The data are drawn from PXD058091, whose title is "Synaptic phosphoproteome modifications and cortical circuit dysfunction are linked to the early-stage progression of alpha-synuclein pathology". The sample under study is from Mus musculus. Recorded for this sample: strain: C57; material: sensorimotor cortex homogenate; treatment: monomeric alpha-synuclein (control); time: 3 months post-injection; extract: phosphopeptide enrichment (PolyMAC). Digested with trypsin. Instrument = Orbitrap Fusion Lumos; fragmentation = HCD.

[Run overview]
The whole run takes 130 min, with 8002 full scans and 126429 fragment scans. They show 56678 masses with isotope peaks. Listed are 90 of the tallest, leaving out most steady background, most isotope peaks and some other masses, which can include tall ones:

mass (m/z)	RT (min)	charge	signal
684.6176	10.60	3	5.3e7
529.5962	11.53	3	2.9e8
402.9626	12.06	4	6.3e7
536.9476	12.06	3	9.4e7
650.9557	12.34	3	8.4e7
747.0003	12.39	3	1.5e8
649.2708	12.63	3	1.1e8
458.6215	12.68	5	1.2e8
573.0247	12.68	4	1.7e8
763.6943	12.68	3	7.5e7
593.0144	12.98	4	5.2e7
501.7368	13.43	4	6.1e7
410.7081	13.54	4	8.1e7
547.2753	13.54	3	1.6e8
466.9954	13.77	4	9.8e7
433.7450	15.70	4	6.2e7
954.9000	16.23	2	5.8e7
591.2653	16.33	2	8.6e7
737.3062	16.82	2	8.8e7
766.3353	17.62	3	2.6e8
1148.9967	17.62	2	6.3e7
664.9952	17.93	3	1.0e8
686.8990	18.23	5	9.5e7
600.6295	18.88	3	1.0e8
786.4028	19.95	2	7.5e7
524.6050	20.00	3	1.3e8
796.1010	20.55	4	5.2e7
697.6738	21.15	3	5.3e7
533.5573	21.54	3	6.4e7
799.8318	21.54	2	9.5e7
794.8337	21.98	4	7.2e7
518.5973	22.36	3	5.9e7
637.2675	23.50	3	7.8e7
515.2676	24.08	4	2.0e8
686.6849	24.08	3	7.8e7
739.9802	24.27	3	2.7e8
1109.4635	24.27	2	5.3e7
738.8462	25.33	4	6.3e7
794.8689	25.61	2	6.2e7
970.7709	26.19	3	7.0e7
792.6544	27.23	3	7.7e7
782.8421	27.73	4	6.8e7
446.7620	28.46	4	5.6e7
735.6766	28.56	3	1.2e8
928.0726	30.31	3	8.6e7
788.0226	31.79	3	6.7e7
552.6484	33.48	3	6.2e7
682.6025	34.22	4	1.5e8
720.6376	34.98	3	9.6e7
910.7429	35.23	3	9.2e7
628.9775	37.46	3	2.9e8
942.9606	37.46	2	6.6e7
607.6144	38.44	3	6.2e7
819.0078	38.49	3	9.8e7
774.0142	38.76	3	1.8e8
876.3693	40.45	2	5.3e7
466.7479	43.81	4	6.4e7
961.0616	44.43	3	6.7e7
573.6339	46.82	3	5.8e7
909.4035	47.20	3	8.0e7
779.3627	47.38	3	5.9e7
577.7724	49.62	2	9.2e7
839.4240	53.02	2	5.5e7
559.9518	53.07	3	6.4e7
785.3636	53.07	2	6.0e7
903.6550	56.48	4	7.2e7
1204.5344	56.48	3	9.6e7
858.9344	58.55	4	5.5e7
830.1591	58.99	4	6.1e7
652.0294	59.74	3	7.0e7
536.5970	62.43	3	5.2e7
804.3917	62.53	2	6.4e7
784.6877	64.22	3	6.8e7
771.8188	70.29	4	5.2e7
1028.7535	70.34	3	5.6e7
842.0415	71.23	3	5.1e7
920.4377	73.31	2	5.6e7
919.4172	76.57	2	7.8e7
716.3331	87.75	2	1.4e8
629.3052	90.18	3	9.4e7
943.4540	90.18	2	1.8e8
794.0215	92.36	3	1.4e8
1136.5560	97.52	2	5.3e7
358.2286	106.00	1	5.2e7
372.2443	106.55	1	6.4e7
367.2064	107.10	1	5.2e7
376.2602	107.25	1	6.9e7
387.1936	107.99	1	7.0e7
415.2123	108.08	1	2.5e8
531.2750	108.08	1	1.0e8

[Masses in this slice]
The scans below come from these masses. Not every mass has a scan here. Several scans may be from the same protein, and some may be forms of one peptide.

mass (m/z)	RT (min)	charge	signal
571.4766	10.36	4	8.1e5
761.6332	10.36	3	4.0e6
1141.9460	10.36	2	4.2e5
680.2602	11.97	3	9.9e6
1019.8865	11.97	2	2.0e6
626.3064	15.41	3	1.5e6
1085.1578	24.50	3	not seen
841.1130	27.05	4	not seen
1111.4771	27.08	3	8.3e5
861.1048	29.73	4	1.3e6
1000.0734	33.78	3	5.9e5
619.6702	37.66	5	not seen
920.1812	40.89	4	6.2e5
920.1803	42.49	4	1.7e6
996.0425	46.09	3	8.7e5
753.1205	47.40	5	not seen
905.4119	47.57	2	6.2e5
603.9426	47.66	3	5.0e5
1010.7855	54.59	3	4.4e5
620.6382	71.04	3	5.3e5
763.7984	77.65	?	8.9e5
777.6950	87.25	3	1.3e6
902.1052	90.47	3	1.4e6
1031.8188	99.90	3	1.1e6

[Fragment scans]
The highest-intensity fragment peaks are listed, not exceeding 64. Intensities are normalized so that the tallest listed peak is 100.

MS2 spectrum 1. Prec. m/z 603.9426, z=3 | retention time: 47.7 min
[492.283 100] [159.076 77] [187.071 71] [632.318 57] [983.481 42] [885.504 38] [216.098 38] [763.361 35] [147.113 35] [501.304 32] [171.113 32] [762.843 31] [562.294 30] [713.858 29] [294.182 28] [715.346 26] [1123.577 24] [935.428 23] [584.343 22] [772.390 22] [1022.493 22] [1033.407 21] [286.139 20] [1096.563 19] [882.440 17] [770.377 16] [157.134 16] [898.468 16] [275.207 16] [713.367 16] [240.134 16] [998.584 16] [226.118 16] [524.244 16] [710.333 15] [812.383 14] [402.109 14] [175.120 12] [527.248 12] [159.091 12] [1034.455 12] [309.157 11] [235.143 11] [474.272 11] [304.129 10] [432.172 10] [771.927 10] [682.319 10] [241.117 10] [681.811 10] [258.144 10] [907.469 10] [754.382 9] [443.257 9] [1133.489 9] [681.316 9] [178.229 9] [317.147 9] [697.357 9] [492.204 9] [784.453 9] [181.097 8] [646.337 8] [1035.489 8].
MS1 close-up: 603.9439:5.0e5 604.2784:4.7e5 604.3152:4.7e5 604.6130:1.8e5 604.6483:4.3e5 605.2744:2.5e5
Proposed peptides:
* DAVYGT(+79.97)PQKYDPTFK	high
From: Isoform 2 of Choline transporter-like protein 2 (Slc44a2, Q8BY89-2) (or a close relative)
Explained peaks:
[492.283 100][y4] [159.076 77][a2] [187.071 71][b2] [632.318 57][y11-H3PO4 2+] [983.481 42][unassigned] [885.504 38][unassigned] [216.098 38][unassigned] [763.361 35][unassigned] [147.113 35][y1] [501.304 32][unassigned] [171.113 32][int. AV] [762.843 31][y12 2+] [562.294 30][y9 2+] [713.858 29][y12-H3PO4 2+] [294.182 28][y2] [715.346 26][unassigned] [1123.577 24][y9] [935.428 23][unassigned] [584.343 22][unassigned] [772.390 22][unassigned] [1022.493 22][unassigned] [1033.407 21][unassigned] [286.139 20][b3] [1096.563 19][unassigned] [882.440 17][unassigned] [770.377 16][y6] [157.134 16][unassigned] [898.468 16][y7] [275.207 16][unassigned] [713.367 16][unassigned] [240.134 16][unassigned] [998.584 16][unassigned] [226.118 16][int. PQ] [524.244 16][unassigned] [710.333 15][unassigned] [812.383 14][y13 2+] [402.109 14][int. YGT(+79.97)] [175.120 12][unassigned] [527.248 12][unassigned] [159.091 12][unassigned] [1034.455 12][unassigned] [309.157 11][unassigned] [235.143 11][unassigned] [474.272 11][y4-H2O] [304.129 10][unassigned] [432.172 10][unassigned] [771.927 10][unassigned] [682.319 10][unassigned] [241.117 10][unassigned] [681.811 10][unassigned] [258.144 10][a3] [907.469 10][unassigned] [754.382 9][unassigned] [443.257 9][unassigned] [1133.489 9][unassigned] [681.316 9][y11 2+] [178.229 9][unassigned] [317.147 9][unassigned] [697.357 9][unassigned] [492.204 9][unassigned] [784.453 9][unassigned] [181.097 8][unassigned] [646.337 8][unassigned] [1035.489 8][unassigned].

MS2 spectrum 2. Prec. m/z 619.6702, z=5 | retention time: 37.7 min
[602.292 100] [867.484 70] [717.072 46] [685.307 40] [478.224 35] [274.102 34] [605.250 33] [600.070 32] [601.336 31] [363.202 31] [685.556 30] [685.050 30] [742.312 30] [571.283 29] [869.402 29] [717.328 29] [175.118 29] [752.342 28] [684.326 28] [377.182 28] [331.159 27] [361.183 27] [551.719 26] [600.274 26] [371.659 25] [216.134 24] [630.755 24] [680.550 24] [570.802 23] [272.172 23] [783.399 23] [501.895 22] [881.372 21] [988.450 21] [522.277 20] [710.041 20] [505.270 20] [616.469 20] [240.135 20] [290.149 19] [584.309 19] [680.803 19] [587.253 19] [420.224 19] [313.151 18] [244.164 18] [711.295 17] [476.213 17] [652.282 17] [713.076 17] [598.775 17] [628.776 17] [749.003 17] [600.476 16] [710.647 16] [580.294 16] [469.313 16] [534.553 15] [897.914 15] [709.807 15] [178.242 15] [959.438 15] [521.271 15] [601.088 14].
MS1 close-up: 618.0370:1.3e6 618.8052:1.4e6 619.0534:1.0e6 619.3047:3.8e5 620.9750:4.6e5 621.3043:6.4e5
Proposed peptides:
* MKLDHELS(+79.97)LDRESEAGTGSSEHEDGER	low
* MKLDHELSLDRES(+79.97)EAGTGSSEHEDGER	very low
From: DmX-like protein 2 (Dmxl2, Q8BPN8)
Explained peaks (first sequence):
[602.292 100][unassigned] [867.484 70][unassigned] [717.072 46][unassigned] [685.307 40][unassigned] [478.224 35][unassigned] [274.102 34][unassigned] [605.250 33][y5] [600.070 32][prec-H3PO4 5+] [601.336 31][unassigned] [363.202 31][unassigned] [685.556 30][unassigned] [685.050 30][unassigned] [742.312 30][y6] [571.283 29][unassigned] [869.402 29][unassigned] [717.328 29][unassigned] [175.118 29][y1] [752.342 28][unassigned] [684.326 28][unassigned] [377.182 28][unassigned] [331.159 27][unassigned] [361.183 27][y3] [551.719 26][y10 2+] [600.274 26][prec-H3PO4 5+ isotope] [371.659 25][y6 2+] [216.134 24][unassigned] [630.755 24][y12 2+] [680.550 24][unassigned] [570.802 23][unassigned] [272.172 23][unassigned] [783.399 23][unassigned] [501.895 22][unassigned] [881.372 21][unassigned] [988.450 21][unassigned] [522.277 20][unassigned] [710.041 20][unassigned] [505.270 20][unassigned] [616.469 20][unassigned] [240.135 20][unassigned] [290.149 19][unassigned] [584.309 19][unassigned] [680.803 19][unassigned] [587.253 19][unassigned] [420.224 19][unassigned] [313.151 18][unassigned] [244.164 18][unassigned] [711.295 17][unassigned] [476.213 17][y4] [652.282 17][unassigned] [713.076 17][unassigned] [598.775 17][unassigned] [628.776 17][unassigned] [749.003 17][unassigned] [600.476 16][prec-H3PO4 5+ 2nd isotope] [710.647 16][unassigned] [580.294 16][unassigned] [469.313 16][unassigned] [534.553 15][unassigned] [897.914 15][unassigned] [709.807 15][unassigned] [178.242 15][unassigned] [959.438 15][unassigned] [521.271 15][unassigned] [601.088 14][unassigned].

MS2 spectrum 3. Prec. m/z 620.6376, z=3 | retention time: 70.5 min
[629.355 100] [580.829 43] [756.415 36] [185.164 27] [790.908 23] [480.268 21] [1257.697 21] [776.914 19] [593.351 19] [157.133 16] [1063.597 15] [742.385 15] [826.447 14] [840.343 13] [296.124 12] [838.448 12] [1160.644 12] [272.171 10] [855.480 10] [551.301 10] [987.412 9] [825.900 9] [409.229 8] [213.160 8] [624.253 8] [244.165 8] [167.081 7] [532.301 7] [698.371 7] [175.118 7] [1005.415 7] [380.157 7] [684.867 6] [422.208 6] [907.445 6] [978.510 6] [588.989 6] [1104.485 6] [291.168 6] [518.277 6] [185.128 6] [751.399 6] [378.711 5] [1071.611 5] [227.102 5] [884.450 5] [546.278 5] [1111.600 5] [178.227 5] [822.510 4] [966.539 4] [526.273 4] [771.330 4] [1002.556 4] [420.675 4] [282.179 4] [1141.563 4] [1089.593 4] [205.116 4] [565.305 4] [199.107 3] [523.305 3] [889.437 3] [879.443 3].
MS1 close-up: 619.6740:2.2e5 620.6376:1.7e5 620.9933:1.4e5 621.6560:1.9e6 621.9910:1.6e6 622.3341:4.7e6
Proposed peptides:
* RAS(+79.97)TQFSFVYLAHPR	medium
* RAST(+79.97)QFSFVYLAHPR	very low
From: DmX-like protein 2 (Dmxl2, Q8BPN8)
Explained peaks (first sequence):
[629.355 100][unassigned] [580.829 43][unassigned] [756.415 36][y6] [185.164 27][unassigned] [790.908 23][unassigned] [480.268 21][y4] [1257.697 21][unassigned] [776.914 19][unassigned] [593.351 19][y5] [157.133 16][unassigned] [1063.597 15][unassigned] [742.385 15][unassigned] [826.447 14][unassigned] [840.343 13][b7-H2O] [296.124 12][unassigned] [838.448 12][y7-NH3] [1160.644 12][unassigned] [272.171 10][y2] [855.480 10][y7] [551.301 10][unassigned] [987.412 9][b8-H2O] [825.900 9][unassigned] [409.229 8][y3] [213.160 8][unassigned] [624.253 8][b5] [244.165 8][unassigned] [167.081 7][unassigned] [532.301 7][unassigned] [698.371 7][unassigned] [175.118 7][y1] [1005.415 7][b8] [380.157 7][unassigned] [684.867 6][unassigned] [422.208 6][unassigned] [907.445 6][b8-H3PO4] [978.510 6][unassigned] [588.989 6][unassigned] [1104.485 6][b9] [291.168 6][unassigned] [518.277 6][unassigned] [185.128 6][unassigned] [751.399 6][unassigned] [378.711 5][y6 2+] [1071.611 5][unassigned] [227.102 5][unassigned] [884.450 5][unassigned] [546.278 5][unassigned] [1111.600 5][unassigned] [178.227 5][unassigned] [822.510 4][unassigned] [966.539 4][unassigned] [526.273 4][b5-H3PO4] [771.330 4][unassigned] [1002.556 4][y8] [420.675 4][b7-H2O 2+] [282.179 4][unassigned] [1141.563 4][unassigned] [1089.593 4][y9] [205.116 4][y3 2+] [565.305 4][unassigned] [199.107 3][unassigned] [523.305 3][unassigned] [889.437 3][unassigned] [879.443 3][unassigned].

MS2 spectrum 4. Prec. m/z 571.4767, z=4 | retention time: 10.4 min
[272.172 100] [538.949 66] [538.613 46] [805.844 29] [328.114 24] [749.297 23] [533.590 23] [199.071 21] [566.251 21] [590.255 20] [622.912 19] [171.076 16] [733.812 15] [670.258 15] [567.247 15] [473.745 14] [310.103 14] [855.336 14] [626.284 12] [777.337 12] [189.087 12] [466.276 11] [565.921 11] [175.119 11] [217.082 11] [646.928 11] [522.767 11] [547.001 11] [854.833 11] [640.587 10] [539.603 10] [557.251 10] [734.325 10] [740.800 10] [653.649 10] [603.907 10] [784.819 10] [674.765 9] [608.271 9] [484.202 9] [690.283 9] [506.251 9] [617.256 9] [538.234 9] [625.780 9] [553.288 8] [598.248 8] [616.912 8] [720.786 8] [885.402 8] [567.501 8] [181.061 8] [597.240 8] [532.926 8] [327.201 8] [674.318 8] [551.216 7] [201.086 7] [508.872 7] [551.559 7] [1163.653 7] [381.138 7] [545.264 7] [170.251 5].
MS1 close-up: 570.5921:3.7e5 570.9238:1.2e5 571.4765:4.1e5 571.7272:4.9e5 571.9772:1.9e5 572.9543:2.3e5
Proposed peptides:
* ESEAGTGSSEHEDGEREGS(+79.97)PR	high
From: DmX-like protein 2 (Dmxl2, Q8BPN8)
Explained peaks:
[272.172 100][y2] [538.949 66][unassigned] [538.613 46][unassigned] [805.844 29][y15-H3PO4 2+] [328.114 24][b3-H2O] [749.297 23][unassigned] [533.590 23][unassigned] [199.071 21][b2-H2O] [566.251 21][unassigned] [590.255 20][unassigned] [622.912 19][y17 3+] [171.076 16][unassigned] [733.812 15][y13-H3PO4 2+] [670.258 15][unassigned] [567.247 15][unassigned] [473.745 14][unassigned] [310.103 14][unassigned] [855.336 14][y15 2+ isotope] [626.284 12][y11-H3PO4 2+ isotope] [777.337 12][y14-H3PO4 2+] [189.087 12][a2] [466.276 11][unassigned] [565.921 11][unassigned] [175.119 11][y1] [217.082 11][b2] [646.928 11][unassigned] [522.767 11][unassigned] [547.001 11][unassigned] [854.833 11][y15 2+] [640.587 10][unassigned] [539.603 10][unassigned] [557.251 10][y10-H3PO4 2+] [734.325 10][unassigned] [740.800 10][unassigned] [653.649 10][unassigned] [603.907 10][y16 3+] [784.819 10][unassigned] [674.765 9][y11 2+] [608.271 9][unassigned] [484.202 9][y8 2+] [690.283 9][unassigned] [506.251 9][unassigned] [617.256 9][unassigned] [538.234 9][unassigned] [625.780 9][y11-H3PO4 2+] [553.288 8][unassigned] [598.248 8][unassigned] [616.912 8][unassigned] [720.786 8][unassigned] [885.402 8][unassigned] [567.501 8][unassigned] [181.061 8][unassigned] [597.240 8][y10-H2O 2+] [532.926 8][unassigned] [327.201 8][unassigned] [674.318 8][unassigned] [551.216 7][y14 3+] [201.086 7][unassigned] [508.872 7][unassigned] [551.559 7][unassigned] [1163.653 7][unassigned] [381.138 7][unassigned] [545.264 7][unassigned] [170.251 5][unassigned].

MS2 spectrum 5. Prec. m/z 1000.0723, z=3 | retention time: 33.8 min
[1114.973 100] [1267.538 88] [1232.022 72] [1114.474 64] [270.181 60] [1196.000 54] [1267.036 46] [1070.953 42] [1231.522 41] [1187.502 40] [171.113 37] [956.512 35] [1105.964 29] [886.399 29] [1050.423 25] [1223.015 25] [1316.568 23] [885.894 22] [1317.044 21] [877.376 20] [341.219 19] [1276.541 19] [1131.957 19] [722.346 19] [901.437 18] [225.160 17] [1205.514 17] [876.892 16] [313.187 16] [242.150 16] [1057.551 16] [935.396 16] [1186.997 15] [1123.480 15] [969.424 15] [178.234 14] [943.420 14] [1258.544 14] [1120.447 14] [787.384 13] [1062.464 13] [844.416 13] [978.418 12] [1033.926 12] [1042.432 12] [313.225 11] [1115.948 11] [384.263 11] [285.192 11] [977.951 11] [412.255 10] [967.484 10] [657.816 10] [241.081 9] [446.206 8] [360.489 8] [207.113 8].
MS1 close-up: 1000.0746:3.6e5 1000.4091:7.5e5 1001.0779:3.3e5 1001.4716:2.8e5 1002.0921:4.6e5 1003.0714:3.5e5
Proposed peptides:
* GLVAAY(+79.97)SGESDS(+79.97)EEEQERGGPEREEK	low
* GLVAAYS(+79.97)GESDS(+79.97)EEEQERGGPEREEK	very low
* GLVAAYSGES(+79.97)DS(+79.97)EEEQERGGPEREEK	very low
From: RNA-binding protein 10 (Rbm10, Q99KG3)
Explained peaks (first sequence):
[1114.973 100][unassigned] [1267.538 88][unassigned] [1232.022 72][unassigned] [1114.474 64][unassigned] [270.181 60][b3] [1196.000 54][unassigned] [1267.036 46][unassigned] [1070.953 42][unassigned] [1231.522 41][unassigned] [1187.502 40][unassigned] [171.113 37][b2] [956.512 35][unassigned] [1105.964 29][unassigned] [886.399 29][y15-H3PO4 2+ isotope] [1050.423 25][unassigned] [1223.015 25][unassigned] [1316.568 23][unassigned] [885.894 22][y15-H3PO4 2+] [1317.044 21][unassigned] [877.376 20][unassigned] [341.219 19][b4] [1276.541 19][unassigned] [1131.957 19][unassigned] [722.346 19][y12 2+] [901.437 18][y8] [225.160 17][unassigned] [1205.514 17][unassigned] [876.892 16][unassigned] [313.187 16][unassigned] [242.150 16][int. VAA] [1057.551 16][unassigned] [935.396 16][unassigned] [1186.997 15][unassigned] [1123.480 15][y20-H3PO4 2+] [969.424 15][unassigned] [178.234 14][unassigned] [943.420 14][unassigned] [1258.544 14][unassigned] [1120.447 14][unassigned] [787.384 13][unassigned] [1062.464 13][unassigned] [844.416 13][y7] [978.418 12][unassigned] [1033.926 12][unassigned] [1042.432 12][unassigned] [313.225 11][a4] [1115.948 11][unassigned] [384.263 11][a5] [285.192 11][unassigned] [977.951 11][unassigned] [412.255 10][b5] [967.484 10][unassigned] [657.816 10][unassigned] [241.081 9][unassigned] [446.206 8][unassigned] [360.489 8][unassigned] [207.113 8][unassigned].

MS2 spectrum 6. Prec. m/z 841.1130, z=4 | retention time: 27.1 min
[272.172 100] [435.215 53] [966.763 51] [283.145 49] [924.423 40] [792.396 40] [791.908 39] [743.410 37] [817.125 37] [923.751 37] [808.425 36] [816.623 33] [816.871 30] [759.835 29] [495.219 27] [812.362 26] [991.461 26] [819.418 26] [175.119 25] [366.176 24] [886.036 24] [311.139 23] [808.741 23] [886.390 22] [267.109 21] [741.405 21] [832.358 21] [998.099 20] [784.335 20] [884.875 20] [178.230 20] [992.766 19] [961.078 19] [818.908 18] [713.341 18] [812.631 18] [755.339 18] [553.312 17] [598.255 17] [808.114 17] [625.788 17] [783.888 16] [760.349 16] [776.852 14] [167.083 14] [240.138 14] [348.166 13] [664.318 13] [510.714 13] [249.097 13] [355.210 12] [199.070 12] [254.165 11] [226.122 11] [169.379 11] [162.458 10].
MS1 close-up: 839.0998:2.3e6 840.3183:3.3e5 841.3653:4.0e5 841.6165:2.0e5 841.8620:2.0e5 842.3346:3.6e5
Proposed peptides:
* LDHELSLDRESEAGTGSSEHEDGEREGS(+79.97)PR	fairly high
From: DmX-like protein 2 (Dmxl2, Q8BPN8)
Explained peaks:
[272.172 100][y2] [435.215 53][y8-H3PO4 2+] [966.763 51][unassigned] [283.145 49][unassigned] [924.423 40][unassigned] [792.396 40][unassigned] [791.908 39][unassigned] [743.410 37][unassigned] [817.125 37][prec-H3PO4 4+ 2nd isotope] [923.751 37][unassigned] [808.425 36][b7] [816.623 33][prec-H3PO4 4+] [816.871 30][prec-H3PO4 4+ isotope] [759.835 29][unassigned] [495.219 27][b4] [812.362 26][unassigned] [991.461 26][unassigned] [819.418 26][unassigned] [175.119 25][y1] [366.176 24][b3] [886.036 24][unassigned] [311.139 23][unassigned] [808.741 23][unassigned] [886.390 22][unassigned] [267.109 21][unassigned] [741.405 21][unassigned] [832.358 21][unassigned] [998.099 20][unassigned] [784.335 20][unassigned] [884.875 20][y17-H3PO4 2+] [178.230 20][unassigned] [992.766 19][unassigned] [961.078 19][unassigned] [818.908 18][unassigned] [713.341 18][unassigned] [812.631 18][unassigned] [755.339 18][unassigned] [553.312 17][unassigned] [598.255 17][unassigned] [808.114 17][unassigned] [625.788 17][y11-H3PO4 2+] [783.888 16][unassigned] [760.349 16][unassigned] [776.852 14][b14 2+] [167.083 14][unassigned] [240.138 14][unassigned] [348.166 13][b6 2+] [664.318 13][unassigned] [510.714 13][unassigned] [249.097 13][unassigned] [355.210 12][unassigned] [199.070 12][unassigned] [254.165 11][unassigned] [226.122 11][unassigned] [169.379 11][unassigned] [162.458 10][unassigned].

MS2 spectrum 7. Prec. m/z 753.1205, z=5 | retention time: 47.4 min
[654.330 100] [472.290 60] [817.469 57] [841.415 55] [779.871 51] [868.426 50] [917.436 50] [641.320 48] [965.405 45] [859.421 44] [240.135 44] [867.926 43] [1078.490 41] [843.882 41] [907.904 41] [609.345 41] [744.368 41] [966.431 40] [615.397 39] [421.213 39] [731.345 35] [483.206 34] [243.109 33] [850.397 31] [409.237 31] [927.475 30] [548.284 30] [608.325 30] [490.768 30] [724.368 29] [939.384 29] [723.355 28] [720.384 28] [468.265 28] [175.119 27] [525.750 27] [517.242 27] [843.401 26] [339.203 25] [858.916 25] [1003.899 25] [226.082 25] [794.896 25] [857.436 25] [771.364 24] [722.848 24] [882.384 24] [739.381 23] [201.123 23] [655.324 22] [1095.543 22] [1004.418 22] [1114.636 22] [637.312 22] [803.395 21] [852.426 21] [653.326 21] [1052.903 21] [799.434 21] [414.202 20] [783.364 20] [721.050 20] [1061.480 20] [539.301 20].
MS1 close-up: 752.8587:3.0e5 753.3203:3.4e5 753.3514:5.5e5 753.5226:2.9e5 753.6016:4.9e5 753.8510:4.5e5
Proposed peptides:
* IGHHS(+79.97)TS(+79.97)DDSSAYRSVDEVNYWDKQDHPISR	very low
* IGHHS(+79.97)TSDDS(+79.97)SAYRSVDEVNYWDKQDHPISR	very low
* IGHHS(+79.97)TSDDSSAYRS(+79.97)VDEVNYWDKQDHPISR	very low
* IGHHS(+79.97)TSDDSS(+79.97)AYRSVDEVNYWDKQDHPISR	very low
From: 2-oxoisovalerate dehydrogenase subunit alpha, mitochondrial (Bckdha, P50136), if the peptide is right
Explained peaks (first sequence):
[654.330 100][unassigned] [472.290 60][y4] [817.469 57][unassigned] [841.415 55][unassigned] [779.871 51][y12 2+] [868.426 50][unassigned] [917.436 50][unassigned] [641.320 48][y10 2+] [965.405 45][unassigned] [859.421 44][unassigned] [240.135 44][unassigned] [867.926 43][unassigned] [1078.490 41][unassigned] [843.882 41][unassigned] [907.904 41][unassigned] [609.345 41][y5] [744.368 41][unassigned] [966.431 40][unassigned] [615.397 39][unassigned] [421.213 39][unassigned] [731.345 35][unassigned] [483.206 34][unassigned] [243.109 33][unassigned] [850.397 31][unassigned] [409.237 31][unassigned] [927.475 30][unassigned] [548.284 30][y9 2+] [608.325 30][unassigned] [490.768 30][y8 2+] [724.368 29][y6] [939.384 29][b17-H3PO4 2+] [723.355 28][y11 2+ isotope] [720.384 28][unassigned] [468.265 28][unassigned] [175.119 27][y1] [525.750 27][unassigned] [517.242 27][unassigned] [843.401 26][unassigned] [339.203 25][unassigned] [858.916 25][unassigned] [1003.899 25][b18-H3PO4 2+] [226.082 25][unassigned] [794.896 25][unassigned] [857.436 25][unassigned] [771.364 24][y12-NH3 2+] [722.848 24][y11 2+] [882.384 24][unassigned] [739.381 23][unassigned] [201.123 23][unassigned] [655.324 22][unassigned] [1095.543 22][y9] [1004.418 22][unassigned] [1114.636 22][unassigned] [637.312 22][unassigned] [803.395 21][unassigned] [852.426 21][y7] [653.326 21][unassigned] [1052.903 21][b18 2+] [799.434 21][unassigned] [414.202 20][unassigned] [783.364 20][unassigned] [721.050 20][unassigned] [1061.480 20][unassigned] [539.301 20][unassigned].

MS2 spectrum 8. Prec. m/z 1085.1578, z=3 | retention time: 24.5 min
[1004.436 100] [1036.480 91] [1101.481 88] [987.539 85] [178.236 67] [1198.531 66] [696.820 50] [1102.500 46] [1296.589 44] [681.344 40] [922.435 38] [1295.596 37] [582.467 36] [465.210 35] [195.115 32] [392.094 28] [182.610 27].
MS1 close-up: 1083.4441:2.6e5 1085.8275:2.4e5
Proposed peptides:
* QQSQPTKESS(+79.97)PPREEAPPPPPPTEDSC(+57.02)AK with an M+1 precursor	low
* QQS(+79.97)QPTKESSPPREEAPPPPPPTEDSC(+57.02)AK with an M+1 precursor	very low
* QQSQPTKES(+79.97)SPPREEAPPPPPPTEDSC(+57.02)AK with an M+1 precursor	very low
* QQSQPT(+79.97)KESSPPREEAPPPPPPTEDSC(+57.02)AK with an M+1 precursor	very low
From: DNA-binding protein SATB2 (Satb2, Q8VI24)
Explained peaks (first sequence):
[1004.436 100][y9] [1036.480 91][y19 2+] [1101.481 88][y10] [987.539 85][unassigned] [178.236 67][unassigned] [1198.531 66][y11] [696.820 50][y13 2+] [1102.500 46][unassigned] [1296.589 44][y12 isotope] [681.344 40][unassigned] [922.435 38][unassigned] [1295.596 37][y12] [582.467 36][unassigned] [465.210 35][y4] [195.115 32][unassigned] [392.094 28][unassigned] [182.610 27][unassigned].

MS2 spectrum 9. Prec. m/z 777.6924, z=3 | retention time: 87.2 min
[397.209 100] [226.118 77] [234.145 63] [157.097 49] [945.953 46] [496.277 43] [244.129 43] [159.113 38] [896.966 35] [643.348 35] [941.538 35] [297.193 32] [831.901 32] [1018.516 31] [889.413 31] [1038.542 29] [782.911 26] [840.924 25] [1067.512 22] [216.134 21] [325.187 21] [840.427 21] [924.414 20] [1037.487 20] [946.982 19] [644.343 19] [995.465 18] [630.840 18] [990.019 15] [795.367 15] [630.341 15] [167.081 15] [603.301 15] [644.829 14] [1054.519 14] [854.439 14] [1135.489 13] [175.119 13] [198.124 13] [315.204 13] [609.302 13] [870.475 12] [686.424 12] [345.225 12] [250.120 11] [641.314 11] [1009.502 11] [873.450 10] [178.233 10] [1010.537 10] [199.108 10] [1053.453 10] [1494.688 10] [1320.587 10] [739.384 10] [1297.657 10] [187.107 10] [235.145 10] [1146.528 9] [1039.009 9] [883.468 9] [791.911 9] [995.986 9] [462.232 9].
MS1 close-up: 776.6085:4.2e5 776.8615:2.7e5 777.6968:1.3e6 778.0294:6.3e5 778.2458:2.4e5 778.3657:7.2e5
Proposed peptides:
* VGSVLDSRVS(+79.97)VDS(+79.97)NLFVYSK	medium
* VGSVLDS(+79.97)RVSVDS(+79.97)NLFVYSK	very low
From: DmX-like protein 2 (Dmxl2, Q8BPN8)
Explained peaks (first sequence):
[397.209 100][y3] [226.118 77][b3-H2O] [234.145 63][y2] [157.097 49][b2] [945.953 46][y16-H3PO4 2+] [496.277 43][y4] [244.129 43][b3] [159.113 38][int. SV-CO] [896.966 35][unassigned] [643.348 35][y5] [941.538 35][unassigned] [297.193 32][unassigned] [831.901 32][y14-H3PO4 2+] [1018.516 31][unassigned] [889.413 31][y15-H3PO4 2+] [1038.542 29][unassigned] [782.911 26][unassigned] [840.924 25][unassigned] [1067.512 22][y19-H3PO4 2+] [216.134 21][a3] [325.187 21][b4-H2O] [840.427 21][unassigned] [924.414 20][unassigned] [1037.487 20][unassigned] [946.982 19][unassigned] [644.343 19][unassigned] [995.465 18][unassigned] [630.840 18][unassigned] [990.019 15][unassigned] [795.367 15][unassigned] [630.341 15][unassigned] [167.081 15][unassigned] [603.301 15][unassigned] [644.829 14][unassigned] [1054.519 14][y9-H3PO4] [854.439 14][unassigned] [1135.489 13][unassigned] [175.119 13][unassigned] [198.124 13][unassigned] [315.204 13][unassigned] [609.302 13][unassigned] [870.475 12][y7] [686.424 12][unassigned] [345.225 12][unassigned] [250.120 11][unassigned] [641.314 11][unassigned] [1009.502 11][unassigned] [873.450 10][unassigned] [178.233 10][unassigned] [1010.537 10][unassigned] [199.108 10][y3 2+] [1053.453 10][unassigned] [1494.688 10][unassigned] [1320.587 10][y11-H3PO4] [739.384 10][unassigned] [1297.657 10][unassigned] [187.107 10][int. SV] [235.145 10][unassigned] [1146.528 9][unassigned] [1039.009 9][y18-H3PO4 2+] [883.468 9][unassigned] [791.911 9][unassigned] [995.986 9][unassigned] [462.232 9][unassigned].

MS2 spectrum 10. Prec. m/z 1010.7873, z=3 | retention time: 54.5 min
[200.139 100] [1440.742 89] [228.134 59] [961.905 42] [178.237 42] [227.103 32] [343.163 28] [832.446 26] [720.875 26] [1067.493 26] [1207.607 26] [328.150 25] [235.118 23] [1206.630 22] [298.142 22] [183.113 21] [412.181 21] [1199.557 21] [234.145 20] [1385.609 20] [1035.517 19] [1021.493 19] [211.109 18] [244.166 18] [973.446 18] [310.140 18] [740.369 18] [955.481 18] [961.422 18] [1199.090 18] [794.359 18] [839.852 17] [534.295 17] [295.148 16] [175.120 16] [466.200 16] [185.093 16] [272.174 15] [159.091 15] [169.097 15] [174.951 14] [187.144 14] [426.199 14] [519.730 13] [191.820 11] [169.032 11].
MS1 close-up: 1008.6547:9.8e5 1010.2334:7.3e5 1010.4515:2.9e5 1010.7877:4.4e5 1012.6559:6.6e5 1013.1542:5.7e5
Proposed peptides:
* NLDSS(+79.97)PETSSSMSSVPHSSSIANLQTASK with an M+1 precursor	very low
* NLDSSPETSSSMS(+79.97)SVPHSSSIANLQTASK with an M+1 precursor	very low
* NLDSSPETSSS(+79.97)MSSVPHSSSIANLQTASK with an M+1 precursor	very low
* NLDSSPETS(+79.97)SSMSSVPHSSSIANLQTASK with an M+1 precursor	very low
From: DmX-like protein 2 (Dmxl2, Q8BPN8), if the peptide is right
Explained peaks (first sequence):
[200.139 100][a2] [1440.742 89][y14] [228.134 59][b2] [961.905 42][unassigned] [178.237 42][unassigned] [227.103 32][int. PE] [343.163 28][b3] [832.446 26][y8] [720.875 26][y14 2+] [1067.493 26][unassigned] [1207.607 26][unassigned] [328.150 25][int. PET] [235.118 23][int. PH] [1206.630 22][y12] [298.142 22][unassigned] [183.113 21][unassigned] [412.181 21][b4-H2O] [1199.557 21][unassigned] [234.145 20][y2] [1385.609 20][unassigned] [1035.517 19][unassigned] [1021.493 19][unassigned] [211.109 18][b2-NH3] [244.166 18][unassigned] [973.446 18][unassigned] [310.140 18][int. PET-H2O] [740.369 18][unassigned] [955.481 18][unassigned] [961.422 18][unassigned] [1199.090 18][unassigned] [794.359 18][unassigned] [839.852 17][unassigned] [534.295 17][unassigned] [295.148 16][unassigned] [175.120 16][unassigned] [466.200 16][unassigned] [185.093 16][unassigned] [272.174 15][unassigned] [159.091 15][unassigned] [169.097 15][unassigned] [174.951 14][unassigned] [187.144 14][unassigned] [426.199 14][unassigned] [519.730 13][unassigned] [191.820 11][unassigned] [169.032 11][unassigned].

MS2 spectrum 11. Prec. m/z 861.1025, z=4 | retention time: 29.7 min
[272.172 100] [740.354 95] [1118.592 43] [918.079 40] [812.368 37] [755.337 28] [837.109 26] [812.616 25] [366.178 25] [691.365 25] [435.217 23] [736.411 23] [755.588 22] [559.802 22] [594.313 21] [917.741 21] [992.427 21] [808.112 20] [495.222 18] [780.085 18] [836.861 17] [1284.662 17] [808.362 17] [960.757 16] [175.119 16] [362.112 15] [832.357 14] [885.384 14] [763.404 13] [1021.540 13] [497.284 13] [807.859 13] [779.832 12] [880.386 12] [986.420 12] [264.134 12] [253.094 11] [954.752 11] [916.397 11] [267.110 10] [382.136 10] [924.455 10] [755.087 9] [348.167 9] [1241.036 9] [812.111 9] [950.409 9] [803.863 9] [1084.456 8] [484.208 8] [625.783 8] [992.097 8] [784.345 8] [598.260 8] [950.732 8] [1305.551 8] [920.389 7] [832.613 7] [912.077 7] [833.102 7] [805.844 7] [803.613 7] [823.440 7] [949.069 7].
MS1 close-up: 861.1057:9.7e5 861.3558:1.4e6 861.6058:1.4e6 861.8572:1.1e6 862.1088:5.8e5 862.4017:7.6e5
Compared with scan 6, this peptide measures about 79.96 Da heavier. The peaks in common include that scan's b3, b4, y1 and y2.
Proposed peptides:
* LDHELS(+79.97)LDRESEAGTGSSEHEDGEREGS(+79.97)PR	medium
* LDHELSLDRES(+79.97)EAGTGSSEHEDGEREGS(+79.97)PR	very low
From: DmX-like protein 2 (Dmxl2, Q8BPN8)
Explained peaks (first sequence):
[272.172 100][y2] [740.354 95][unassigned] [1118.592 43][unassigned] [918.079 40][unassigned] [812.368 37][unassigned] [755.337 28][unassigned] [837.109 26][unassigned] [812.616 25][unassigned] [366.178 25][b3] [691.365 25][unassigned] [435.217 23][y8-H3PO4 2+] [736.411 23][unassigned] [755.588 22][unassigned] [559.802 22][unassigned] [594.313 21][unassigned] [917.741 21][unassigned] [992.427 21][unassigned] [808.112 20][unassigned] [495.222 18][b4] [780.085 18][unassigned] [836.861 17][unassigned] [1284.662 17][unassigned] [808.362 17][unassigned] [960.757 16][unassigned] [175.119 16][y1] [362.112 15][unassigned] [832.357 14][unassigned] [885.384 14][unassigned] [763.404 13][unassigned] [1021.540 13][unassigned] [497.284 13][unassigned] [807.859 13][unassigned] [779.832 12][b13-NH3 2+] [880.386 12][unassigned] [986.420 12][unassigned] [264.134 12][y5-H3PO4 2+] [253.094 11][unassigned] [954.752 11][unassigned] [916.397 11][unassigned] [267.110 10][unassigned] [382.136 10][int. DHE] [924.455 10][unassigned] [755.087 9][unassigned] [348.167 9][b3-H2O] [1241.036 9][unassigned] [812.111 9][unassigned] [950.409 9][unassigned] [803.863 9][unassigned] [1084.456 8][unassigned] [484.208 8][y8 2+] [625.783 8][y11-H3PO4 2+] [992.097 8][unassigned] [784.345 8][unassigned] [598.260 8][unassigned] [950.732 8][unassigned] [1305.551 8][unassigned] [920.389 7][y18-H3PO4 2+] [832.613 7][unassigned] [912.077 7][unassigned] [833.102 7][unassigned] [805.844 7][y15-H3PO4 2+] [803.613 7][unassigned] [823.440 7][unassigned] [949.069 7][unassigned].

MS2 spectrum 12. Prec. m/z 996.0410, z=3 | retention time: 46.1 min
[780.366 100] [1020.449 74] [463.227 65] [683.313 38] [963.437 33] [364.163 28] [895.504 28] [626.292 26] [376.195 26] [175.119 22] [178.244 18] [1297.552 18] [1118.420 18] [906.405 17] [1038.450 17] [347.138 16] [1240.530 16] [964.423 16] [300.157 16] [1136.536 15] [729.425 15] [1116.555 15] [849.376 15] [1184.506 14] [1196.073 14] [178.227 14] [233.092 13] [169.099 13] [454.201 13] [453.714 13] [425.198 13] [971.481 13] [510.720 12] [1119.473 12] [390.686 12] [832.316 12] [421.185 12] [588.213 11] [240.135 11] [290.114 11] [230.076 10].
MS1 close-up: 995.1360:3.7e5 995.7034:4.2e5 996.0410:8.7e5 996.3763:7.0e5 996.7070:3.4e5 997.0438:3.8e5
Proposed peptides:
* GGGVWEPGT(+79.97)VNSQS(+79.97)S(+79.97)PWGSGNGANSGGSR	very low
* GGGVWEPGTVNS(+79.97)QS(+79.97)S(+79.97)PWGSGNGANSGGSR	very low
* GGGVWEPGT(+79.97)VNS(+79.97)QSS(+79.97)PWGSGNGANSGGSR	very low
From: Trinucleotide repeat-containing gene 6A protein (Tnrc6a, Q3UHK8), if the peptide is right
Explained peaks (first sequence):
[780.366 100][unassigned] [1020.449 74][y12] [463.227 65][y5] [683.313 38][b7] [963.437 33][y11] [364.163 28][unassigned] [895.504 28][unassigned] [626.292 26][unassigned] [376.195 26][y4] [175.119 22][y1] [178.244 18][unassigned] [1297.552 18][unassigned] [1118.420 18][unassigned] [906.405 17][unassigned] [1038.450 17][unassigned] [347.138 16][unassigned] [1240.530 16][unassigned] [964.423 16][unassigned] [300.157 16][unassigned] [1136.536 15][unassigned] [729.425 15][unassigned] [1116.555 15][unassigned] [849.376 15][unassigned] [1184.506 14][unassigned] [1196.073 14][unassigned] [178.227 14][unassigned] [233.092 13][unassigned] [169.099 13][unassigned] [454.201 13][unassigned] [453.714 13][unassigned] [425.198 13][unassigned] [971.481 13][unassigned] [510.720 12][unassigned] [1119.473 12][unassigned] [390.686 12][unassigned] [832.316 12][unassigned] [421.185 12][unassigned] [588.213 11][unassigned] [240.135 11][unassigned] [290.114 11][unassigned] [230.076 10][unassigned].

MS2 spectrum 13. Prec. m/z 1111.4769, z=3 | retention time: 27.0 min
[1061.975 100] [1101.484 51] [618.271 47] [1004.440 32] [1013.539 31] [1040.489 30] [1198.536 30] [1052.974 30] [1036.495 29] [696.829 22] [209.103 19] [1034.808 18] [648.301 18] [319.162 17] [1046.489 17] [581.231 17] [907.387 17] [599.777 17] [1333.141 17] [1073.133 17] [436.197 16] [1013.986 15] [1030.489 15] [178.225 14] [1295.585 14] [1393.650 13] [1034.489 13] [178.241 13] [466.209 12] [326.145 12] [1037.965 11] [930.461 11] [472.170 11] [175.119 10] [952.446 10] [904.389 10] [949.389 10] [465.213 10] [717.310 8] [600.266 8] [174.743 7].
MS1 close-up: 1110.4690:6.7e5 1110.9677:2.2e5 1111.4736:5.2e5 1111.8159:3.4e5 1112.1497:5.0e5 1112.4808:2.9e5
Proposed peptides:
* QQS(+79.97)QPTKESS(+79.97)PPREEAPPPPPPTEDSC(+57.02)AK	low
* QQSQPTKES(+79.97)S(+79.97)PPREEAPPPPPPTEDSC(+57.02)AK	very low
* QQS(+79.97)QPTKES(+79.97)SPPREEAPPPPPPTEDSC(+57.02)AK	very low
* QQSQPT(+79.97)KESS(+79.97)PPREEAPPPPPPTEDSC(+57.02)AK	very low
From: DNA-binding protein SATB2 (Satb2, Q8VI24), if the peptide is right
Explained peaks (first sequence):
[1061.975 100][unassigned] [1101.484 51][y10] [618.271 47][unassigned] [1004.440 32][y9] [1013.539 31][unassigned] [1040.489 30][unassigned] [1198.536 30][y11] [1052.974 30][unassigned] [1036.495 29][y19 2+] [696.829 22][y13 2+] [209.103 19][unassigned] [1034.808 18][unassigned] [648.301 18][y12 2+] [319.162 17][unassigned] [1046.489 17][unassigned] [581.231 17][unassigned] [907.387 17][y8] [599.777 17][y11 2+] [1333.141 17][unassigned] [1073.133 17][unassigned] [436.197 16][unassigned] [1013.986 15][unassigned] [1030.489 15][unassigned] [178.225 14][unassigned] [1295.585 14][y12] [1393.650 13][unassigned] [1034.489 13][unassigned] [178.241 13][unassigned] [466.209 12][unassigned] [326.145 12][b3-H3PO4] [1037.965 11][unassigned] [930.461 11][unassigned] [472.170 11][unassigned] [175.119 10][unassigned] [952.446 10][unassigned] [904.389 10][unassigned] [949.389 10][unassigned] [465.213 10][y4] [717.310 8][unassigned] [600.266 8][unassigned] [174.743 7][unassigned].

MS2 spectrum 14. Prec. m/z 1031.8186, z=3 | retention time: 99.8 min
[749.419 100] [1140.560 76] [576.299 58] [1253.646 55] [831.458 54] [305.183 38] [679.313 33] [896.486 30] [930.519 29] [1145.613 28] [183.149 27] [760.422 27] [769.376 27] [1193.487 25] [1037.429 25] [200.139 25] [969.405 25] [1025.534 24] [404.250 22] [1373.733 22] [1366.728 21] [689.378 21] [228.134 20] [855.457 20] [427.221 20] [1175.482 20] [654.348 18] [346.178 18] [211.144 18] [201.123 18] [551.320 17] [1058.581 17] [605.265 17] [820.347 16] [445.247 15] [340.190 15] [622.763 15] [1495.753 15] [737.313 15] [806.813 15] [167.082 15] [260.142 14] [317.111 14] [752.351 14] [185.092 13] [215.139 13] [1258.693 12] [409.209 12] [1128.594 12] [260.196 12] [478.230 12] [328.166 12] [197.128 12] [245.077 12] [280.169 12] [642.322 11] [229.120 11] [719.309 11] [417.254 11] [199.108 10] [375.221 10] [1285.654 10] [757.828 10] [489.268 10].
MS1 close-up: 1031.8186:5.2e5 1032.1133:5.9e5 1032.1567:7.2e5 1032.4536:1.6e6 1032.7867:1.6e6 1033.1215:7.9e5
Proposed peptides:
* S(+79.97)YSSSSGSLMPSLENLDLSQVAAISNDLK	low
* SYSS(+79.97)SSGSLMPSLENLDLSQVAAISNDLK	very low
* SYS(+79.97)SSSGSLMPSLENLDLSQVAAISNDLK	very low
* SYSSS(+79.97)SGSLMPSLENLDLSQVAAISNDLK	very low
From: Neurofilament light polypeptide (Nefl, P08551), if the peptide is right
Explained peaks (first sequence):
[749.419 100][unassigned] [1140.560 76][unassigned] [576.299 58][y5] [1253.646 55][unassigned] [831.458 54][y8] [305.183 38][unassigned] [679.313 33][unassigned] [896.486 30][unassigned] [930.519 29][y9] [1145.613 28][y11] [183.149 27][unassigned] [760.422 27][y7] [769.376 27][unassigned] [1193.487 25][unassigned] [1037.429 25][unassigned] [200.139 25][unassigned] [969.405 25][b10-H3PO4] [1025.534 24][unassigned] [404.250 22][unassigned] [1373.733 22][y13] [1366.728 21][unassigned] [689.378 21][y6] [228.134 20][unassigned] [855.457 20][unassigned] [427.221 20][int. PSLE] [1175.482 20][unassigned] [654.348 18][int. PSLENL] [346.178 18][unassigned] [211.144 18][unassigned] [201.123 18][unassigned] [551.320 17][unassigned] [1058.581 17][y10] [605.265 17][unassigned] [820.347 16][unassigned] [445.247 15][unassigned] [340.190 15][unassigned] [622.763 15][unassigned] [1495.753 15][unassigned] [737.313 15][unassigned] [806.813 15][unassigned] [167.082 15][unassigned] [260.142 14][unassigned] [317.111 14][int. SND] [752.351 14][unassigned] [185.092 13][unassigned] [215.139 13][unassigned] [1258.693 12][y12] [409.209 12][unassigned] [1128.594 12][y11-NH3] [260.196 12][y2] [478.230 12][unassigned] [328.166 12][unassigned] [197.128 12][unassigned] [245.077 12][unassigned] [280.169 12][unassigned] [642.322 11][unassigned] [229.120 11][unassigned] [719.309 11][unassigned] [417.254 11][unassigned] [199.108 10][unassigned] [375.221 10][y3] [1285.654 10][unassigned] [757.828 10][unassigned] [489.268 10][y4].

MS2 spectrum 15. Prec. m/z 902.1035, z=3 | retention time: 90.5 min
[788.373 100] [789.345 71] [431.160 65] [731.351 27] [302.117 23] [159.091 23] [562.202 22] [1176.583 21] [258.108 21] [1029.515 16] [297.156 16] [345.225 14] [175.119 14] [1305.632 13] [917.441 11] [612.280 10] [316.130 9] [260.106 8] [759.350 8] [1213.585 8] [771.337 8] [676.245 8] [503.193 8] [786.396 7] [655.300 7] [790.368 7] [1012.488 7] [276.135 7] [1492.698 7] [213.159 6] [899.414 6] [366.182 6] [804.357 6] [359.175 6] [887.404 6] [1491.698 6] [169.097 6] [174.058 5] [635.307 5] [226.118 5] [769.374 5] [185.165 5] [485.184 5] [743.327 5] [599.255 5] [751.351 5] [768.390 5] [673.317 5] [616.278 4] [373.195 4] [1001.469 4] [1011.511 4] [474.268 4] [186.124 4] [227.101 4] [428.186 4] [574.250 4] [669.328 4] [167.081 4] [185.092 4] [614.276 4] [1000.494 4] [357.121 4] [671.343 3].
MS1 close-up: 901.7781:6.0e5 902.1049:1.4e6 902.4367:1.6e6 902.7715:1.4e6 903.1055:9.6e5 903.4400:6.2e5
Proposed peptides:
* ITGTNAEVMPAQWEFQIGPC(+57.02)EGIR	fairly high
From: Glutamine synthetase (Glul, P15105)
Explained peaks:
[788.373 100][y7] [789.345 71][unassigned] [431.160 65][unassigned] [731.351 27][y6] [302.117 23][unassigned] [159.091 23][W immonium] [562.202 22][unassigned] [1176.583 21][y10] [258.108 21][unassigned] [1029.515 16][y9] [297.156 16][int. PAQ] [345.225 14][y3] [175.119 14][y1] [1305.632 13][y11] [917.441 11][b9] [612.280 10][int. PAQWE] [316.130 9][int. WE] [260.106 8][unassigned] [759.350 8][int. PAQWEF] [1213.585 8][b12] [771.337 8][unassigned] [676.245 8][unassigned] [503.193 8][unassigned] [786.396 7][b8] [655.300 7][unassigned] [790.368 7][unassigned] [1012.488 7][y9-NH3] [276.135 7][int. FQ] [1492.698 7][y12 isotope] [213.159 6][unassigned] [899.414 6][unassigned] [366.182 6][y6 2+] [804.357 6][unassigned] [359.175 6][unassigned] [887.404 6][unassigned] [1491.698 6][y12] [169.097 6][int. PA] [174.058 5][unassigned] [635.307 5][unassigned] [226.118 5][unassigned] [769.374 5][b8-NH3] [185.165 5][unassigned] [485.184 5][unassigned] [743.327 5][unassigned] [599.255 5][unassigned] [751.351 5][unassigned] [768.390 5][b8-H2O] [673.317 5][unassigned] [616.278 4][unassigned] [373.195 4][unassigned] [1001.469 4][unassigned] [1011.511 4][y9-H2O] [474.268 4][y4] [186.124 4][unassigned] [227.101 4][unassigned] [428.186 4][unassigned] [574.250 4][unassigned] [669.328 4][unassigned] [167.081 4][unassigned] [185.092 4][unassigned] [614.276 4][unassigned] [1000.494 4][unassigned] [357.121 4][unassigned] [671.343 3][unassigned].

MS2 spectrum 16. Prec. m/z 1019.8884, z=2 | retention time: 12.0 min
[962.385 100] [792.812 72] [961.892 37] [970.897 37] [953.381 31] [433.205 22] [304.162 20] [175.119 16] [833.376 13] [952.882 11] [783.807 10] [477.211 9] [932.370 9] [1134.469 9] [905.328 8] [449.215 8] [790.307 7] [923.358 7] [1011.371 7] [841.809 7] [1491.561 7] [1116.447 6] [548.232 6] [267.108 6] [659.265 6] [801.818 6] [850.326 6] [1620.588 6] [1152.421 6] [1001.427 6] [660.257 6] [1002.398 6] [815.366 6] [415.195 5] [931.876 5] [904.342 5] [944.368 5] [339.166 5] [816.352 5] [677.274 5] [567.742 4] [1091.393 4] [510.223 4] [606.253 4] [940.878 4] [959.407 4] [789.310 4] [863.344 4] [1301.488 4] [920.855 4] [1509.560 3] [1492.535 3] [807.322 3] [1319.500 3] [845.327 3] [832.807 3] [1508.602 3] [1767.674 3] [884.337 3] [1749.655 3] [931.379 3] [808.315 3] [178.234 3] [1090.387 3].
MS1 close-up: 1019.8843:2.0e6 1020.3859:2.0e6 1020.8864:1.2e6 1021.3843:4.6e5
Proposed peptides:
* QLDHES(+79.97)DDADREDEER	high
From: DmX-like protein 2 (Dmxl2, Q8BPN8)
Explained peaks:
[962.385 100][unassigned] [792.812 72][y13-H3PO4 2+] [961.892 37][unassigned] [970.897 37][prec-H3PO4 2+] [953.381 31][unassigned] [433.205 22][y3] [304.162 20][y2] [175.119 16][y1] [833.376 13][y6] [952.882 11][unassigned] [783.807 10][unassigned] [477.211 9][b4-NH3] [932.370 9][unassigned] [1134.469 9][y9] [905.328 8][unassigned] [449.215 8][unassigned] [790.307 7][unassigned] [923.358 7][unassigned] [1011.371 7][prec-NH3 2+] [841.809 7][y13 2+] [1491.561 7][unassigned] [1116.447 6][y9-H2O] [548.232 6][y4] [267.108 6][int. HE] [659.265 6][y5-H2O] [801.818 6][unassigned] [850.326 6][y14-H3PO4 2+] [1620.588 6][unassigned] [1152.421 6][unassigned] [1001.427 6][y8-H2O] [660.257 6][unassigned] [1002.398 6][unassigned] [815.366 6][y6-H2O] [415.195 5][y3-H2O] [931.876 5][unassigned] [904.342 5][unassigned] [944.368 5][unassigned] [339.166 5][b3-H2O] [816.352 5][y6-NH3] [677.274 5][y5] [567.742 4][y9 2+] [1091.393 4][unassigned] [510.223 4][y8 2+] [606.253 4][b5-NH3] [940.878 4][unassigned] [959.407 4][unassigned] [789.310 4][unassigned] [863.344 4][unassigned] [1301.488 4][unassigned] [920.855 4][unassigned] [1509.560 3][unassigned] [1492.535 3][unassigned] [807.322 3][b7-H3PO4] [1319.500 3][unassigned] [845.327 3][unassigned] [832.807 3][unassigned] [1508.602 3][b13-H3PO4] [1767.674 3][unassigned] [884.337 3][unassigned] [1749.655 3][unassigned] [931.379 3][y7-NH3] [808.315 3][unassigned] [178.234 3][unassigned] [1090.387 3][unassigned].

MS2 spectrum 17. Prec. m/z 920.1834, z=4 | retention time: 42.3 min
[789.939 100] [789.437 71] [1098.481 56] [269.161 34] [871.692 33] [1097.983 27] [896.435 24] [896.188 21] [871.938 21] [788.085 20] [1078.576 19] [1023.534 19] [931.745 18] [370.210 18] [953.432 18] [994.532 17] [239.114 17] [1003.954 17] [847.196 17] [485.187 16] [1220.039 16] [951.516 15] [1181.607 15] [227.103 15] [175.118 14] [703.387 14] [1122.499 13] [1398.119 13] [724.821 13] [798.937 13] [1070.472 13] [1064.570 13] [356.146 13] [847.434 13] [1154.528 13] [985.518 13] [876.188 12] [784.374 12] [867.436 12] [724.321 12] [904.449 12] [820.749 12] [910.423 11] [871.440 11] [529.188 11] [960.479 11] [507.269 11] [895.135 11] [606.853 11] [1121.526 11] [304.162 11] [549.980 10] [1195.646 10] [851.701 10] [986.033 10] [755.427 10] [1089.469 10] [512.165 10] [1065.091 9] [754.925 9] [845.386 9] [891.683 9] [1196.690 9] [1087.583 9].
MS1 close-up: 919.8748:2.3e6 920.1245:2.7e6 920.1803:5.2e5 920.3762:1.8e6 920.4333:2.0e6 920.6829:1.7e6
Proposed peptides:
* AQGIRPRPPPAAPAQS(+79.97)PPQS(+79.97)PAHSPPGS(+79.97)PVHTHI	low
* AQGIRPRPPPAAPAQS(+79.97)PPQSPAHS(+79.97)PPGS(+79.97)PVHTHI	low
From: Copine-5 (Cpne5, Q8JZW4), if the peptide is right
Explained peaks (first sequence):
[789.939 100][b16-H3PO4 2+ isotope] [789.437 71][b16-H3PO4 2+] [1098.481 56][unassigned] [269.161 34][y2] [871.692 33][unassigned] [1097.983 27][unassigned] [896.435 24][unassigned] [896.188 21][unassigned] [871.938 21][unassigned] [788.085 20][unassigned] [1078.576 19][unassigned] [1023.534 19][y10-H3PO4] [931.745 18][unassigned] [370.210 18][b4] [953.432 18][unassigned] [994.532 17][unassigned] [239.114 17][b3-H2O] [1003.954 17][unassigned] [847.196 17][unassigned] [485.187 16][unassigned] [1220.039 16][y23-H3PO4 2+] [951.516 15][unassigned] [1181.607 15][unassigned] [227.103 15][unassigned] [175.118 14][unassigned] [703.387 14][y6] [1122.499 13][unassigned] [1398.119 13][unassigned] [724.821 13][unassigned] [798.937 13][unassigned] [1070.472 13][unassigned] [1064.570 13][unassigned] [356.146 13][unassigned] [847.434 13][unassigned] [1154.528 13][unassigned] [985.518 13][unassigned] [876.188 12][unassigned] [784.374 12][unassigned] [867.436 12][unassigned] [724.321 12][unassigned] [904.449 12][unassigned] [820.749 12][unassigned] [910.423 11][unassigned] [871.440 11][unassigned] [529.188 11][unassigned] [960.479 11][unassigned] [507.269 11][y4] [895.135 11][unassigned] [606.853 11][b12 2+] [1121.526 11][y10] [304.162 11][unassigned] [549.980 10][unassigned] [1195.646 10][unassigned] [851.701 10][unassigned] [986.033 10][unassigned] [755.427 10][b15 2+ isotope] [1089.469 10][unassigned] [512.165 10][unassigned] [1065.091 9][unassigned] [754.925 9][b15 2+] [845.386 9][unassigned] [891.683 9][unassigned] [1196.690 9][unassigned] [1087.583 9][unassigned].

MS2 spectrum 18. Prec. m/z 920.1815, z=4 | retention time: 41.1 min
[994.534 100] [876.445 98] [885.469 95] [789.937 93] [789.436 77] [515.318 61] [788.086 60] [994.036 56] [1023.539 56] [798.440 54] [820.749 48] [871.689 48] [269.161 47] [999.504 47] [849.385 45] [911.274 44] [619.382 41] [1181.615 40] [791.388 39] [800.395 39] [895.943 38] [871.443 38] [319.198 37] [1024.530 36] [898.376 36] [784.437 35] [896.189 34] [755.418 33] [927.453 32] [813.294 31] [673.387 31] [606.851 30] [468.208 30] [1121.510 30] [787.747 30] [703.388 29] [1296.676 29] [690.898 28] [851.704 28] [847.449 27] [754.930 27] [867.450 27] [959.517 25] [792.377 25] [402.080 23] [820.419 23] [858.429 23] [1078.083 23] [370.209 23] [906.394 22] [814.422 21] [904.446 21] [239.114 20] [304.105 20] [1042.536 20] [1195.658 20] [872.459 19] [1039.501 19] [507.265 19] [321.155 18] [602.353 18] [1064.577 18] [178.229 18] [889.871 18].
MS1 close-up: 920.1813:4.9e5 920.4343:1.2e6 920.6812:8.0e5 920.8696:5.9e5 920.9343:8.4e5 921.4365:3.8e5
Proposed peptides:
* AQGIRPRPPPAAPAQSPPQS(+79.97)PAHS(+79.97)PPGS(+79.97)PVHTHI	low
* AQGIRPRPPPAAPAQS(+79.97)PPQSPAHS(+79.97)PPGS(+79.97)PVHTHI	low
From: Copine-5 (Cpne5, Q8JZW4)
Explained peaks (first sequence):
[994.534 100][b20-H3PO4 2+ isotope] [876.445 98][unassigned] [885.469 95][unassigned] [789.937 93][b16-NH3 2+] [789.436 77][b16-H2O 2+] [515.318 61][unassigned] [788.086 60][unassigned] [994.036 56][b20-H3PO4 2+] [1023.539 56][y10-H3PO4] [798.440 54][b16 2+] [820.749 48][unassigned] [871.689 48][unassigned] [269.161 47][y2] [999.504 47][unassigned] [849.385 45][unassigned] [911.274 44][unassigned] [619.382 41][unassigned] [1181.615 40][unassigned] [791.388 39][unassigned] [800.395 39][unassigned] [895.943 38][unassigned] [871.443 38][unassigned] [319.198 37][unassigned] [1024.530 36][unassigned] [898.376 36][unassigned] [784.437 35][unassigned] [896.189 34][unassigned] [755.418 33][unassigned] [927.453 32][unassigned] [813.294 31][unassigned] [673.387 31][unassigned] [606.851 30][b12 2+] [468.208 30][unassigned] [1121.510 30][y10] [787.747 30][unassigned] [703.388 29][y6] [1296.676 29][unassigned] [690.898 28][b14 2+] [851.704 28][unassigned] [847.449 27][unassigned] [754.930 27][b15 2+] [867.450 27][unassigned] [959.517 25][b19 2+] [792.377 25][unassigned] [402.080 23][unassigned] [820.419 23][unassigned] [858.429 23][unassigned] [1078.083 23][b22-H3PO4 2+] [370.209 23][b4] [906.394 22][unassigned] [814.422 21][unassigned] [904.446 21][unassigned] [239.114 20][b3-H2O] [304.105 20][unassigned] [1042.536 20][unassigned] [1195.658 20][b12-NH3] [872.459 19][unassigned] [1039.501 19][unassigned] [507.265 19][y4] [321.155 18][unassigned] [602.353 18][unassigned] [1064.577 18][unassigned] [178.229 18][unassigned] [889.871 18][unassigned].

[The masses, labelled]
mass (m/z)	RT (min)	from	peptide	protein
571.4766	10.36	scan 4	ESEAGTGSSEHEDGEREGS(+79.97)PR	Dmxl2
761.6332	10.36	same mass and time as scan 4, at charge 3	ESEAGTGSSEHEDGEREGS(+79.97)PR	Dmxl2
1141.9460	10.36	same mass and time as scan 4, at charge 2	ESEAGTGSSEHEDGEREGS(+79.97)PR	Dmxl2
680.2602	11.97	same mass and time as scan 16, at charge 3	QLDHES(+79.97)DDADREDEER	Dmxl2
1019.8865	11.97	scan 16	QLDHES(+79.97)DDADREDEER	Dmxl2
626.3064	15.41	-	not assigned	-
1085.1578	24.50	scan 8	QQSQPTKESS(+79.97)PPREEAPPPPPPTEDSC(+57.02)AK with an M+1 precursor (site uncertain)	Satb2
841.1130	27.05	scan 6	LDHELSLDRESEAGTGSSEHEDGEREGS(+79.97)PR	Dmxl2
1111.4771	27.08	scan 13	QQS(+79.97)QPTKESS(+79.97)PPREEAPPPPPPTEDSC(+57.02)AK (only a guess)	Satb2, if the peptide is right
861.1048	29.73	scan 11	LDHELS(+79.97)LDRESEAGTGSSEHEDGEREGS(+79.97)PR (site uncertain)	Dmxl2
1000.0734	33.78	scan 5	GLVAAY(+79.97)SGESDS(+79.97)EEEQERGGPEREEK (site uncertain)	Rbm10
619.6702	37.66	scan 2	MKLDHELS(+79.97)LDRESEAGTGSSEHEDGER (site uncertain)	Dmxl2
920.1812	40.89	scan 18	AQGIRPRPPPAAPAQSPPQS(+79.97)PAHS(+79.97)PPGS(+79.97)PVHTHI (site uncertain)	Cpne5
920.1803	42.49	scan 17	AQGIRPRPPPAAPAQS(+79.97)PPQS(+79.97)PAHSPPGS(+79.97)PVHTHI (only a guess)	Cpne5, if the peptide is right
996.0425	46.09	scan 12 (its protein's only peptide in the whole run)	GGGVWEPGT(+79.97)VNSQS(+79.97)S(+79.97)PWGSGNGANSGGSR (only a guess)	Tnrc6a, if the peptide is right (rests on one peptide)
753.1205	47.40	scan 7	IGHHS(+79.97)TS(+79.97)DDSSAYRSVDEVNYWDKQDHPISR (only a guess)	Bckdha, if the peptide is right
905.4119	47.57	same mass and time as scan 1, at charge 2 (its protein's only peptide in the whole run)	DAVYGT(+79.97)PQKYDPTFK	Slc44a2 (or a close relative) (rests on one peptide)
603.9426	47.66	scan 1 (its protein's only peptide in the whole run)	DAVYGT(+79.97)PQKYDPTFK	Slc44a2 (or a close relative) (rests on one peptide)
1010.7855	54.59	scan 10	NLDSS(+79.97)PETSSSMSSVPHSSSIANLQTASK with an M+1 precursor (only a guess)	Dmxl2, if the peptide is right
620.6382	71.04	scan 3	RAS(+79.97)TQFSFVYLAHPR (site uncertain)	Dmxl2
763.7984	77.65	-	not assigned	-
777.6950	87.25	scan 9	VGSVLDSRVS(+79.97)VDS(+79.97)NLFVYSK (site uncertain)	Dmxl2
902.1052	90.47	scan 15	ITGTNAEVMPAQWEFQIGPC(+57.02)EGIR	Glul
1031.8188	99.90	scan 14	S(+79.97)YSSSSGSLMPSLENLDLSQVAAISNDLK (only a guess)	Nefl, if the peptide is right

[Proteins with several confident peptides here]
- Scans 2, 3, 4, 6, 9, 11 and 16: 6 peptides of DmX-like protein 2 (Dmxl2, Q8BPN8). These scans cover residues 219-233, 418-433, 444-475 and 1132-1151 of its 3032 residues. Scan 10 may belong here too.